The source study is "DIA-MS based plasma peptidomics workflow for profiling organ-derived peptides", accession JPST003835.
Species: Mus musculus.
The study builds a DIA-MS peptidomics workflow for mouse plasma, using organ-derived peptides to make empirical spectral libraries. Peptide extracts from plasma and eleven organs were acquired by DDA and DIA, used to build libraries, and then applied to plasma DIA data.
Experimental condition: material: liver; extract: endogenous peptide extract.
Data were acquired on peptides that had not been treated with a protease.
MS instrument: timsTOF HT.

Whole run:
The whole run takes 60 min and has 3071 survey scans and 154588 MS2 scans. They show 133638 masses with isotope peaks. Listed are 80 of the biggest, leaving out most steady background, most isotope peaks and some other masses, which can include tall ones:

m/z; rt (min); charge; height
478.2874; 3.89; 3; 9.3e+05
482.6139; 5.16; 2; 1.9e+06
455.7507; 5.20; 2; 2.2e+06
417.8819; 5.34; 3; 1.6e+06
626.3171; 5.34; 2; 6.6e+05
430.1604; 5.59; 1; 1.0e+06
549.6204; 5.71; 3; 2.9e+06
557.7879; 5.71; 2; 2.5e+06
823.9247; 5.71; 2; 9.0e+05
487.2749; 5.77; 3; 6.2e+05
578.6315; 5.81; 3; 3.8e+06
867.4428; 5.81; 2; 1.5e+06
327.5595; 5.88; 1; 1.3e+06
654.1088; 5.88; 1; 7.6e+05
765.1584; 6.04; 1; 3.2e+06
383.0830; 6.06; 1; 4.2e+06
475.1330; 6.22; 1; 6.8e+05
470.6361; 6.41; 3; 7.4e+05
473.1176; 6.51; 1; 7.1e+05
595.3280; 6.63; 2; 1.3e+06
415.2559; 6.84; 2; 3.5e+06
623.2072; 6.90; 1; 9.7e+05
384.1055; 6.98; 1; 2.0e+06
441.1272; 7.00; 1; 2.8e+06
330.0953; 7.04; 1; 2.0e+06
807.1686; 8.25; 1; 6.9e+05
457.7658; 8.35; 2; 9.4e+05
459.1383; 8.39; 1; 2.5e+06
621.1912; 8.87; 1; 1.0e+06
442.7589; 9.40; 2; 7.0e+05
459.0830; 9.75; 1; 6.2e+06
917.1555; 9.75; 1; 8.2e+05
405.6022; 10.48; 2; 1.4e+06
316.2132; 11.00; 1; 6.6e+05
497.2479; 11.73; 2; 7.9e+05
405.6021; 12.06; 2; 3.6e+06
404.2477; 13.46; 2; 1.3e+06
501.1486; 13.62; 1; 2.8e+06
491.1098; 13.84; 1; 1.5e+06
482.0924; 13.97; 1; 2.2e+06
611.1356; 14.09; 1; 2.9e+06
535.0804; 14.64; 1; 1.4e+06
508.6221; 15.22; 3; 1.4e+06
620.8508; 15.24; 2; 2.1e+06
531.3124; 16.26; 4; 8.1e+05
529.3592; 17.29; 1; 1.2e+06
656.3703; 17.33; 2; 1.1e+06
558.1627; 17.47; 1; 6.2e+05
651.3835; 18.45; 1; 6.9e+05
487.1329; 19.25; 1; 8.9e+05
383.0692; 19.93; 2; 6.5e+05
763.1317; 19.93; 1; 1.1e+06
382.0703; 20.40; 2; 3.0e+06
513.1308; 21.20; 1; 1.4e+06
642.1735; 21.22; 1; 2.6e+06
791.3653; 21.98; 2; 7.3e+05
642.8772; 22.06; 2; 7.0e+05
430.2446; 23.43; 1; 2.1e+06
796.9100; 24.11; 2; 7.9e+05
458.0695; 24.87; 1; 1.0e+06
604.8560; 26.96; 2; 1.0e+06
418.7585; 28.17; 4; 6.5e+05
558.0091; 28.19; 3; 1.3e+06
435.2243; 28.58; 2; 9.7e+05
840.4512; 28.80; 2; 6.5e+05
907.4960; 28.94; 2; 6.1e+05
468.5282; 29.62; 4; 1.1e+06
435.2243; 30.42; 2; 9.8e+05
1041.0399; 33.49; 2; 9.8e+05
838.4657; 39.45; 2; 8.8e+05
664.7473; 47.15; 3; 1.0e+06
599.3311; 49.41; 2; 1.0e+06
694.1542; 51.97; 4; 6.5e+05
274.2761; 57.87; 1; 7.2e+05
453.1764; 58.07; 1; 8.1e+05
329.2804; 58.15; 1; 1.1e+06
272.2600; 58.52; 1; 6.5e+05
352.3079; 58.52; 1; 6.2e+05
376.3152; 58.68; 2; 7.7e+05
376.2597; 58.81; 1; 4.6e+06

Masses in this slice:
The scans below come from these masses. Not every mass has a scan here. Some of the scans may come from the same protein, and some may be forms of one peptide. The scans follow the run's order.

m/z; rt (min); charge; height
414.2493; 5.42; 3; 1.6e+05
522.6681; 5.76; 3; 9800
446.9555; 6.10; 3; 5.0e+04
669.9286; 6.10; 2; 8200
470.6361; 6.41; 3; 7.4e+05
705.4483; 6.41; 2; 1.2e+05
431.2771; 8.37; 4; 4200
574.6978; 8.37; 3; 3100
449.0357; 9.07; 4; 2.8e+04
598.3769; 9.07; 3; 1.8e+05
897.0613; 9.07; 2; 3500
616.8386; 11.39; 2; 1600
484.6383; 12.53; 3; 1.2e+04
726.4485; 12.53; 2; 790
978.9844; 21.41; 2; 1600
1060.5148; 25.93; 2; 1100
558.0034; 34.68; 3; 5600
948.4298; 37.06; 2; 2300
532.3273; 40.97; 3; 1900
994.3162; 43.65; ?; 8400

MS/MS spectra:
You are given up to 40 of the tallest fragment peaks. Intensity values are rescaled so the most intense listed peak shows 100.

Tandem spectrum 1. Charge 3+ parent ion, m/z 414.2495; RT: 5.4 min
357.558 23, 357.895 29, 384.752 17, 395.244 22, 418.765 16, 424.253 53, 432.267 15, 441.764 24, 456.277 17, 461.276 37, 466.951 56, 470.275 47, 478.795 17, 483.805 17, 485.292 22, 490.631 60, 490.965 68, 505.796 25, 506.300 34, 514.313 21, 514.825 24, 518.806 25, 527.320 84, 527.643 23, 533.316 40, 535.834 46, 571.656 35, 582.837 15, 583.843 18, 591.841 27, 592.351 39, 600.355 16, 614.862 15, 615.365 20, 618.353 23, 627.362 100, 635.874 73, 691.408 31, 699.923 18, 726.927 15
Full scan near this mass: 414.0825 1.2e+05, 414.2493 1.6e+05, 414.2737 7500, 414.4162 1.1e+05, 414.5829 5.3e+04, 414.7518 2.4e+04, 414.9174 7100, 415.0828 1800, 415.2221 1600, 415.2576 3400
Peak labels: no ion series assigned
ID: no reliable match

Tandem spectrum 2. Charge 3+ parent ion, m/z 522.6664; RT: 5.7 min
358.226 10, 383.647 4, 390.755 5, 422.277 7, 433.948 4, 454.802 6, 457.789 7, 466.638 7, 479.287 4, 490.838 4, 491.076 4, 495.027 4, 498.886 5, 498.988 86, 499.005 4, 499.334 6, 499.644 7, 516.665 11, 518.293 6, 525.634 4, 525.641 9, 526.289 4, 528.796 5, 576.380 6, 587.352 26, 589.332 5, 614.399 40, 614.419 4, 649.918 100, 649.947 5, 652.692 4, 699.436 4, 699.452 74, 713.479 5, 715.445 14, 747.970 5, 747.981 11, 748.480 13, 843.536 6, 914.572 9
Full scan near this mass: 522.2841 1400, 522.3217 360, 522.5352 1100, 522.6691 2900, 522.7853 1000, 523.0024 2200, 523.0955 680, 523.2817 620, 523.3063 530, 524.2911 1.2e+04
Peak labels:
358.23: y(6)²⁺
422.28: y(7)²⁺
457.79: y(8)²⁺
466.64: y(13)³⁺
498.99: y(14)³⁺
516.67: precursor-H2O³⁺
587.35: y(5)
614.40: y(11)²⁺
649.92: y(12)²⁺
699.45: y(13)²⁺
715.45: y(6)
747.98: y(14)²⁺
748.48: y(14)²⁺+i
843.54: y(7)
914.57: y(8)
ID: APVAGKKAKKGILER
Posterior probability: 0.99
Other contenders: none in contention

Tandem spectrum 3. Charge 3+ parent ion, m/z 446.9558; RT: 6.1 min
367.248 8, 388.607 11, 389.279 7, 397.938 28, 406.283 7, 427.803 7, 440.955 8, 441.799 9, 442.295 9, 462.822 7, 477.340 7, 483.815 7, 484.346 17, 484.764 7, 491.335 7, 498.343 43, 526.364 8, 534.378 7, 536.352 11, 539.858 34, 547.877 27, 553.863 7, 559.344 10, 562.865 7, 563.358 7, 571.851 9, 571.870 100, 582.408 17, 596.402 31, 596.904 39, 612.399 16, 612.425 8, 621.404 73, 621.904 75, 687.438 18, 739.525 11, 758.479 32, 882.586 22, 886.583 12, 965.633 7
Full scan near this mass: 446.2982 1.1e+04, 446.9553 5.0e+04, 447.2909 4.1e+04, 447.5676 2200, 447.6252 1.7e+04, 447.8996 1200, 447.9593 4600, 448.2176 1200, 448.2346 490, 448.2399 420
Peak labels:
440.96: precursor-H2O³⁺
536.35: y(10)²⁺
539.86: b(11)²⁺
559.34: y(5)
562.87: y(11)-H2O²⁺
563.36: b(6)-H2O
571.87: y(11)²⁺
596.40: b(12)²⁺
596.90: b(12)²⁺+i
612.40: y(12)-H2O²⁺
621.40: y(12)²⁺
621.90: y(12)²⁺+i
687.44: y(6)
758.48: y(7)
886.58: y(8)
965.63: b(10)
ID: PVAGKKAKKGILE
Posterior probability: 0.99
Other contenders: none in contention

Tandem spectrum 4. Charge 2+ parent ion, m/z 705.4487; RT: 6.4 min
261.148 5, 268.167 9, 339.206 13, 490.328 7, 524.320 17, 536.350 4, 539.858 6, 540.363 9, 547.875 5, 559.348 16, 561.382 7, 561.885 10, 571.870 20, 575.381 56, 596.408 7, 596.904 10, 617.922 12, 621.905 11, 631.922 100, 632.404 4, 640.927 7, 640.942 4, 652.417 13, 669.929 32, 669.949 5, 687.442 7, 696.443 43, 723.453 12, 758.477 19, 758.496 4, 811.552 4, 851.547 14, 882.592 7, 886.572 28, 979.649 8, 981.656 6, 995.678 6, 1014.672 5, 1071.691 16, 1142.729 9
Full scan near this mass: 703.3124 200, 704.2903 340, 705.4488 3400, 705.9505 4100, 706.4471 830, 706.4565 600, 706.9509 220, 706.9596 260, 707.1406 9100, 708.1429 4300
Compared with scan 3, the neutral mass is about 71.04 Da heavier. Shared peaks include scan 3's y(5), y(6), y(7), y(8), y(10)²⁺ and y(11)²⁺. Moved by the same mass, divided by the ion's charge: that scan's b(11)²⁺ to 575.38 (b(12)²⁺ here), b(12)²⁺ to 631.92 (b(13)²⁺ here).
Peak labels:
261.15: y(2)
268.17: b(3)
339.21: b(4)
490.33: b(10)²⁺
524.32: b(6)
536.35: y(10)²⁺
559.35: y(5)
571.87: y(11)²⁺
575.38: b(12)²⁺
631.92: b(13)²⁺
652.42: b(7)
669.93: y(13)²⁺
687.44: y(6)
696.44: precursor-H2O²⁺
723.45: b(8)
758.48: y(7)
851.55: b(9)
886.57: y(8)
979.65: b(10)
1014.67: y(9)
1071.69: y(10)
1142.73: y(11)
ID: APVAGKKAKKGILE
Posterior probability: 0.99
Other contenders: none in contention

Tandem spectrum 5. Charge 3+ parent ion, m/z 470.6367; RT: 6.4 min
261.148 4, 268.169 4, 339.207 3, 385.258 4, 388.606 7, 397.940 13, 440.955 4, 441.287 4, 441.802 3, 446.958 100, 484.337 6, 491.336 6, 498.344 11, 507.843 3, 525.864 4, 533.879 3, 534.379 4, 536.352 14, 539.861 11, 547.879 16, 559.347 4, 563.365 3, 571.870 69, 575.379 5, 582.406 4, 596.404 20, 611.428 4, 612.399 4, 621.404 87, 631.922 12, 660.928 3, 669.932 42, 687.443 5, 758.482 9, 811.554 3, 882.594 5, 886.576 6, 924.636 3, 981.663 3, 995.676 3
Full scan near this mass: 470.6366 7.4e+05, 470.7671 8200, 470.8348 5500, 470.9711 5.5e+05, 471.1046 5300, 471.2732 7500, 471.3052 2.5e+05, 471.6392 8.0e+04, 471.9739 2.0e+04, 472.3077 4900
Same neutral mass as scan 4, in a different charge state and at about the same time. The peaks in common include that scan's y(2), y(5), y(6), y(7), y(8), y(10)²⁺, y(11)²⁺ and y(13)²⁺.
Peak labels:
261.15: y(2)
268.17: b(3)
339.21: b(4)
385.26: internal AGKK
446.96: y(13)³⁺
507.84: y(9)²⁺
536.35: y(10)²⁺
559.35: y(5)
563.37: y(11)-NH3²⁺
571.87: y(11)²⁺
575.38: b(12)²⁺
612.40: y(12)-H2O²⁺
621.40: y(12)²⁺
631.92: b(13)²⁺
660.93: y(13)-H2O²⁺
669.93: y(13)²⁺
687.44: y(6)
758.48: y(7)
886.58: y(8)
ID: APVAGKKAKKGILE
Posterior probability: 0.99
Other contenders: none in contention

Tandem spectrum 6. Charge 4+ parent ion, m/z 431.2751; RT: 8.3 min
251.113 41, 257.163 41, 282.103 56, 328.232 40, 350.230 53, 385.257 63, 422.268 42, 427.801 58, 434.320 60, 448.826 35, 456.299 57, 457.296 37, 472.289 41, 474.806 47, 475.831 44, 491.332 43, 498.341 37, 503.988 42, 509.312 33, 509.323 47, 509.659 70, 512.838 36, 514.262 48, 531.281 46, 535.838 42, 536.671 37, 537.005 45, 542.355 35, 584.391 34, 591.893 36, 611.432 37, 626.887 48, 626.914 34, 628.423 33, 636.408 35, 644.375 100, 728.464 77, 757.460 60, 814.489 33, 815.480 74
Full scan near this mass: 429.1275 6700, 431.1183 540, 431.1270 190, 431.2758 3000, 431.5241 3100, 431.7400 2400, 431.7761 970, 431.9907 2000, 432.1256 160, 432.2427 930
Peak labels:
257.16: internal AGK
385.26: internal AGKK
474.81: b(10)-NH3²⁺
509.32: y(14)³⁺
509.66: y(14)³⁺+i
514.26: y(4)-NH3
531.28: y(4)
535.84: y(9)²⁺
542.36: y(15)³⁺
626.89: y(11)-NH3²⁺
644.38: y(5)
757.46: y(6)
814.49: y(7)
ID: PVAGKKAKKGILERLN
Posterior probability: 0.90
Other contenders: none in contention

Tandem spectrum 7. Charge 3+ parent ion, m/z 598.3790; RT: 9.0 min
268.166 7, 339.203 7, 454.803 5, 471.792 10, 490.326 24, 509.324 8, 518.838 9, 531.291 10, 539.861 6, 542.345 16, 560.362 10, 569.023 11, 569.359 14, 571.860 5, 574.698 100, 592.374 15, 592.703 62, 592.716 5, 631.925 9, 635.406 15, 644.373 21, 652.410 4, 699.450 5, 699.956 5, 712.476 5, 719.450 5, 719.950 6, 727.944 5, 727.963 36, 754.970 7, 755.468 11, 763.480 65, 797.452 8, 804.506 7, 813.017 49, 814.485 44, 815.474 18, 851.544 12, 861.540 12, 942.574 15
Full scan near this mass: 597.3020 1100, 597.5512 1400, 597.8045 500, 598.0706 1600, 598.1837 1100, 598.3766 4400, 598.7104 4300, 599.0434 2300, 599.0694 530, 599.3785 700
Against scan 6, this peptide measures about 71.04 Da heavier. Shared peaks include scan 6's y(4), y(5), y(7), y(14)³⁺ and y(15)³⁺.
Peak labels:
268.17: b(3)
339.20: b(4)
471.79: y(8)²⁺
490.33: b(10)²⁺
509.32: y(14)³⁺
518.84: b(11)²⁺
531.29: y(4)
542.35: y(15)³⁺
574.70: y(16)³⁺
592.37: precursor-H2O³⁺
592.70: precursor-NH3³⁺
631.93: b(13)²⁺
635.41: y(11)²⁺
644.37: y(5)
652.41: b(7)
699.45: y(12)²⁺
699.96: y(12)²⁺+i
719.45: y(13)-NH3²⁺
719.95: y(13)-NH3²⁺+i
727.96: y(13)²⁺
754.97: y(14)-NH3²⁺
755.47: y(14)-NH3²⁺+i
763.48: y(14)²⁺
797.45: y(7)-NH3
804.51: y(15)-NH3²⁺
813.02: y(15)²⁺
814.49: y(7)
851.54: b(9)
861.54: y(16)²⁺
942.57: y(8)
ID: APVAGKKAKKGILERLN
Posterior probability: 0.99
Other contenders: none in contention

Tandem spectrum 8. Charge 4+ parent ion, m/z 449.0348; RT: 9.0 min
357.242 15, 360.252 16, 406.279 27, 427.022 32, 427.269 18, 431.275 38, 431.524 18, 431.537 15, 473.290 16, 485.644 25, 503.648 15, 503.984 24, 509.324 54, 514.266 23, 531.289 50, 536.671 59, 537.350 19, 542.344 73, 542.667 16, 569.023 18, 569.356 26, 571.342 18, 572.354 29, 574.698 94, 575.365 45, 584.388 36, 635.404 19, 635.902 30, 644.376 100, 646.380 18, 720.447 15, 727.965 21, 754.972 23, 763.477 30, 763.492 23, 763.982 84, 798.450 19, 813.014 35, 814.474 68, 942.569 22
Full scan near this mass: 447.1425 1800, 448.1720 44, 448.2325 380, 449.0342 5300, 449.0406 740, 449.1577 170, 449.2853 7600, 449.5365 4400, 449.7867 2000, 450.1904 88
The same neutral mass as scan 7, in a different charge state and at about the same time. The peaks in common include scan 7's y(8), y(11)²⁺, y(13)²⁺, y(14)²⁺, y(14)³⁺, y(15)²⁺, y(15)³⁺ and y(16)³⁺.
Peak labels:
431.28: y(16)⁴⁺
431.52: y(16)⁴⁺+i
485.64: y(13)³⁺
509.32: y(14)³⁺
514.27: y(4)-NH3
531.29: y(4)
542.34: y(15)³⁺
574.70: y(16)³⁺
635.40: y(11)²⁺
635.90: y(11)²⁺+i
644.38: y(5)
727.97: y(13)²⁺
754.97: y(14)-NH3²⁺
763.48: y(14)²⁺
813.01: y(15)²⁺
814.47: y(7)
942.57: y(8)
ID: APVAGKKAKKGILERLN
Posterior probability: 0.99
Other contenders: none in contention

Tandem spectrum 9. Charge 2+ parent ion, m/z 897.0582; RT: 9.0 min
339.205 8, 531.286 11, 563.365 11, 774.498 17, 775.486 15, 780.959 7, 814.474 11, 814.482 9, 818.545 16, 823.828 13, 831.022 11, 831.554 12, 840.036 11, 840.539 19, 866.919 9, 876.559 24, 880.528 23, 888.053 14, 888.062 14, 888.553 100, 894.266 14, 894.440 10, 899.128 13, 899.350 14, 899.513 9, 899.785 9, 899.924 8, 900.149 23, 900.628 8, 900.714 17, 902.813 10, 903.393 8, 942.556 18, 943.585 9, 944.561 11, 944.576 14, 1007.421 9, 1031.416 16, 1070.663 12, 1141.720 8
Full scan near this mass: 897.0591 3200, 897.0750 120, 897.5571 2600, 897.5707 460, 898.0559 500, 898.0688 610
The same neutral mass as scan 8, in a different charge state and at about the same time. Recurring here: scan 8's y(4), y(7) and y(8).
Peak labels:
339.21: b(4)
531.29: y(4)
774.50: b(15)²⁺
814.47: y(7)
831.02: b(16)²⁺
888.05: precursor-H2O²⁺
888.55: precursor-NH3²⁺
942.56: y(8)
1070.66: y(9)
1141.72: y(10)
ID: APVAGKKAKKGILERLN
Posterior probability: 0.99
Other contenders: none in contention

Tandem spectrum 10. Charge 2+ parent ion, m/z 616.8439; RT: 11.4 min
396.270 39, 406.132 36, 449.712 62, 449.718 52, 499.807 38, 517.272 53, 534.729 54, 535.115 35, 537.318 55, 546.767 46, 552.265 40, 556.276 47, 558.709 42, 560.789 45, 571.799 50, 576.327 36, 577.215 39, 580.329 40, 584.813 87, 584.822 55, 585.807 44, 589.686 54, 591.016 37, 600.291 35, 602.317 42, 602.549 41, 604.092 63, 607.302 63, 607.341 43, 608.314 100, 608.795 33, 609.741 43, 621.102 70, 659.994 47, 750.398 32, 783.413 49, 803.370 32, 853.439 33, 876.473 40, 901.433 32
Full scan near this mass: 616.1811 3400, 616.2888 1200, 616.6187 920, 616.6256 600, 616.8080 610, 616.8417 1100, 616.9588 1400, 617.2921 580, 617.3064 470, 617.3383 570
Peak labels:
803.37: b(7)
876.47: y(8)
ID: KVETTEDLVAK
Posterior probability: 0.60
Other contenders: none in contention

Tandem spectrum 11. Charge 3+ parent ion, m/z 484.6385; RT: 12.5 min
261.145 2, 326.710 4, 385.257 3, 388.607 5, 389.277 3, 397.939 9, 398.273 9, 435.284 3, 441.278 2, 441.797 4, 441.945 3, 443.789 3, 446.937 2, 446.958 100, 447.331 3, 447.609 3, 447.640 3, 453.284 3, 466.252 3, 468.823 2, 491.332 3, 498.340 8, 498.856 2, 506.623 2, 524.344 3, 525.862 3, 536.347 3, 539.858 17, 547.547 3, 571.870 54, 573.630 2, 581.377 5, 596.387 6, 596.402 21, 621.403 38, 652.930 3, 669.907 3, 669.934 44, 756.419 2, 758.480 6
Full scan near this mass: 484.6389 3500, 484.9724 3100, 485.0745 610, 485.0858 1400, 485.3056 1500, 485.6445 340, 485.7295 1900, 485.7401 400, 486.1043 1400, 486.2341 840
Against scan 5, this peptide measures about 42.01 Da heavier. Recurring here: scan 5's y(2), y(7), y(10)²⁺, y(11)²⁺, y(12)²⁺, y(13)²⁺ and y(13)³⁺. Moved by the same mass, divided by the ion's charge: that scan's b(12)²⁺ to 596.39, b(13)²⁺ to 652.93.
Peak labels:
261.15: y(2)
385.26: internal AGKK
435.28: y(8)-NH3²⁺
443.79: y(8)²⁺
446.96: y(13)³⁺
453.28: internal PVAGK
536.35: y(10)²⁺
571.87: y(11)²⁺
581.38: internal PVAGKK
596.39: b(12)²⁺
621.40: y(12)²⁺
652.93: b(13)²⁺
669.93: y(13)²⁺
758.48: y(7)
ID: [+42.0106]-APVAGKKAKKGILE
Posterior probability: 0.99
Other contenders: none in contention

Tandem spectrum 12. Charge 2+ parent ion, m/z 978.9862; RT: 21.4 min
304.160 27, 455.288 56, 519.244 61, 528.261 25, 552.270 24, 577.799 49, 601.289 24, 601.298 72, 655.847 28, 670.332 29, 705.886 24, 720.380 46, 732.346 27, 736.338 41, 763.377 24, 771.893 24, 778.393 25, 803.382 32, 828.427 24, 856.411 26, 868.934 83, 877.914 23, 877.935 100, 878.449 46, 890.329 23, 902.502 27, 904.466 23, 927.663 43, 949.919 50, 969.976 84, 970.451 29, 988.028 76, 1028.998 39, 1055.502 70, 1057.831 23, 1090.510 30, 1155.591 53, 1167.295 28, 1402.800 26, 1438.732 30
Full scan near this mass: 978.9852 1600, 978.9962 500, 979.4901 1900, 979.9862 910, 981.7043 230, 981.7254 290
Peak labels:
519.24: y(5)
528.26: b(10)²⁺
577.80: b(11)²⁺
601.29: y(6)-NH3
670.33: b(14)²⁺
732.35: y(8)
763.38: b(16)²⁺
803.38: y(9)
868.93: b(18)-H2O²⁺
877.94: b(18)²⁺
969.98: precursor-H2O²⁺
1055.50: b(10)
1438.73: b(15)
ID: RQVADEGDALVAGGVSQTPS
Posterior probability: 0.90
Other contenders: none in contention

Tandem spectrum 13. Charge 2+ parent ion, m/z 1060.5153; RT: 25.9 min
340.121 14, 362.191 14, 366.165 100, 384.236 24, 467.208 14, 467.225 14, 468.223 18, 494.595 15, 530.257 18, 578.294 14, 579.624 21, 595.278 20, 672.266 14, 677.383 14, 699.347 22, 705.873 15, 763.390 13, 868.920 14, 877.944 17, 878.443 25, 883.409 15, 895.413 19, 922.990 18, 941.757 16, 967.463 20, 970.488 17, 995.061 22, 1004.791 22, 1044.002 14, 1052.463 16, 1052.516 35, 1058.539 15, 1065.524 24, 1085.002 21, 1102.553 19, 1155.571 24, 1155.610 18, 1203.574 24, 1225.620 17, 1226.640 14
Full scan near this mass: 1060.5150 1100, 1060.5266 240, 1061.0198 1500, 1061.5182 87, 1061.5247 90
Relative to scan 12, the neutral mass is about 163.06 Da heavier. The peaks in common include scan 12's b(16)²⁺ and b(18)²⁺. Shifted by that mass: that scan's y(8) to 895.41 (y(9) here).
Peak labels:
366.17: y(3)
384.24: b(3)
467.21: y(4)
595.28: y(5)
699.35: b(6)
763.39: b(16)²⁺
868.92: b(18)-H2O²⁺
877.94: b(18)²⁺
878.44: b(18)²⁺+i
895.41: y(9)
1065.52: y(11)
1225.62: b(12)
ID: RQVADEGDALVAGGVSQTPSY
Posterior probability: 0.90
Other contenders: none in contention

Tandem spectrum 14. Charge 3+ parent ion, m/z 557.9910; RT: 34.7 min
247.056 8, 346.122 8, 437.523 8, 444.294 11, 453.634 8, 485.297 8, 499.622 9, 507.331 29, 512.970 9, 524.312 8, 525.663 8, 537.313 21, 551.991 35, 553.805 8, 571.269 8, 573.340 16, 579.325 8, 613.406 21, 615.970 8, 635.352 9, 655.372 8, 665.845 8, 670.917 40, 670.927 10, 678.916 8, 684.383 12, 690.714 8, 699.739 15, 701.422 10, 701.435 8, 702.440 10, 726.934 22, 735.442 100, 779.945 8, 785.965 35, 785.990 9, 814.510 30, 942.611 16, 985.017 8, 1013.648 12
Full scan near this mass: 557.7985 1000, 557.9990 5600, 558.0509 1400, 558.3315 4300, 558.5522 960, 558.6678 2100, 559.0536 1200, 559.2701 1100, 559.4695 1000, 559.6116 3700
Peak labels:
444.29: y(4)
507.33: y(9)²⁺
524.31: y(14)³⁺
551.99: precursor-H2O³⁺
573.34: y(5)
613.41: y(11)²⁺
655.37: b(12)-H2O²⁺
670.92: y(12)²⁺
684.38: b(13)-NH3²⁺
701.44: y(6)
726.93: y(13)-NH3²⁺
735.44: y(13)²⁺
785.97: y(14)²⁺
814.51: y(7)
942.61: y(8)
1013.65: y(9)
ID: TTEDLVAKLKEVGRI
Posterior probability: 0.99
Other contenders: none in contention

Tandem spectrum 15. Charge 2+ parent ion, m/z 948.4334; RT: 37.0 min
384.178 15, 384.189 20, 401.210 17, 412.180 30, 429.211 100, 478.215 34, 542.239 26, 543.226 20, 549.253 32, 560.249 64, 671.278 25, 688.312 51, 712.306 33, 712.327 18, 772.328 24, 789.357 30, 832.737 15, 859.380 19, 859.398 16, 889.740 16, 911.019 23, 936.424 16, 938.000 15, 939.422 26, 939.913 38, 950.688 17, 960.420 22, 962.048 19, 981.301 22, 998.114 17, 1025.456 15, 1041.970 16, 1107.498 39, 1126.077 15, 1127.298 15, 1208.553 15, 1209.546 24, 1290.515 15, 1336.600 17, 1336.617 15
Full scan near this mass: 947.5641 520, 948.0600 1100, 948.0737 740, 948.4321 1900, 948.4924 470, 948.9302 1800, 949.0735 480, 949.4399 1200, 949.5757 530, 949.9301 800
Peak labels:
412.18: b(5)-NH3
429.21: b(5)
478.22: y(4)
542.24: b(6)-H2O
543.23: b(6)-NH3
549.25: y(5)
560.25: b(6)
671.28: b(7)-NH3
688.31: b(7)
712.31: y(6)
772.33: b(8)-NH3
789.36: b(8)
859.38: y(7)
936.42: b(9)
939.42: precursor-H2O²⁺
939.91: precursor-NH3²⁺
960.42: y(8)
1107.50: y(9)
1208.55: y(10)
1336.60: y(11)
ID: AGSNVMQTFTFYASEDK
Posterior probability: 0.99
Other contenders: none in contention

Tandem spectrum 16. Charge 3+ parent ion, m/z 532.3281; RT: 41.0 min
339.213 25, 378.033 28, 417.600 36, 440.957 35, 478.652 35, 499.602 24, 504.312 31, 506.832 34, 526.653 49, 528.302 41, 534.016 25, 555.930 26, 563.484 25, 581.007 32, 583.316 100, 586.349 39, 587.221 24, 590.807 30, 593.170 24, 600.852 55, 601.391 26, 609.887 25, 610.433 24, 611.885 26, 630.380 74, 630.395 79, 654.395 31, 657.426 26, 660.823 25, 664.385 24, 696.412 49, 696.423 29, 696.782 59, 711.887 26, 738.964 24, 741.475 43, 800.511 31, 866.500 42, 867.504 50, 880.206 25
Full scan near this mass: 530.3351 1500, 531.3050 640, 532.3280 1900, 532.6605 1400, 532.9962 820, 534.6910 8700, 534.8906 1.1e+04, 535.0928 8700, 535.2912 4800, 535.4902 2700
Peak labels:
506.83: y(9)²⁺
526.65: precursor-NH3³⁺
583.32: b(5)
611.89: y(11)-NH3²⁺
630.40: y(5)
696.41: b(6)
741.48: y(13)²⁺
800.51: y(7)
866.50: b(8)
ID: [+42.0106]-AELRALVAVKRVID
Posterior probability: 0.90
Other contenders: none in contention

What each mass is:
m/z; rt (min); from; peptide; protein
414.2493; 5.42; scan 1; not assigned; -
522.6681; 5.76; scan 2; APVAGKKAKKGILER; Bhmt
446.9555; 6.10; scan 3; PVAGKKAKKGILE; Bhmt
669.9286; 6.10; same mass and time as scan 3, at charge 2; PVAGKKAKKGILE; Bhmt
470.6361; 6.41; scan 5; APVAGKKAKKGILE; Bhmt
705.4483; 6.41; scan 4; APVAGKKAKKGILE; Bhmt
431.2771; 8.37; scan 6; PVAGKKAKKGILERLN; Bhmt
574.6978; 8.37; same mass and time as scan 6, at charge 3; PVAGKKAKKGILERLN; Bhmt
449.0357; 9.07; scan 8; APVAGKKAKKGILERLN; Bhmt
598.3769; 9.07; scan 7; APVAGKKAKKGILERLN; Bhmt
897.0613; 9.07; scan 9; APVAGKKAKKGILERLN; Bhmt
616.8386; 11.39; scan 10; KVETTEDLVAK (uncertain); Etfb, if the peptide is right
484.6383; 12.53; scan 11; [+42.0106]-APVAGKKAKKGILE; Bhmt
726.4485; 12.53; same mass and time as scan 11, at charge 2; [+42.0106]-APVAGKKAKKGILE; Bhmt
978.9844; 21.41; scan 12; RQVADEGDALVAGGVSQTPS; Bhmt
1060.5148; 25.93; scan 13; RQVADEGDALVAGGVSQTPSY; Bhmt
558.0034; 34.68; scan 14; TTEDLVAKLKEVGRI; Etfb
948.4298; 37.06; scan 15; AGSNVMQTFTFYASEDK; Bhmt
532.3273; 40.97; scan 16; [+42.0106]-AELRALVAVKRVID; Etfb
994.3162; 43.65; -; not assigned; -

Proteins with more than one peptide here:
- Scans 2, 3, 4, 5, 6, 7, 8, 9, 11, 12, 13 and 15: 8 peptides of Betaine--homocysteine S-methyltransferase 1 (Bhmt, O35490). These scans cover residues 2-18, 66-82 and 108-128 of its 407 residues.
- Scans 14 and 16: 2 peptides of Electron transfer flavoprotein subunit beta (Etfb, Q9DCW4). These scans cover residues 2-15 and 241-255 of its 255 residues. Scan 10 may belong here too.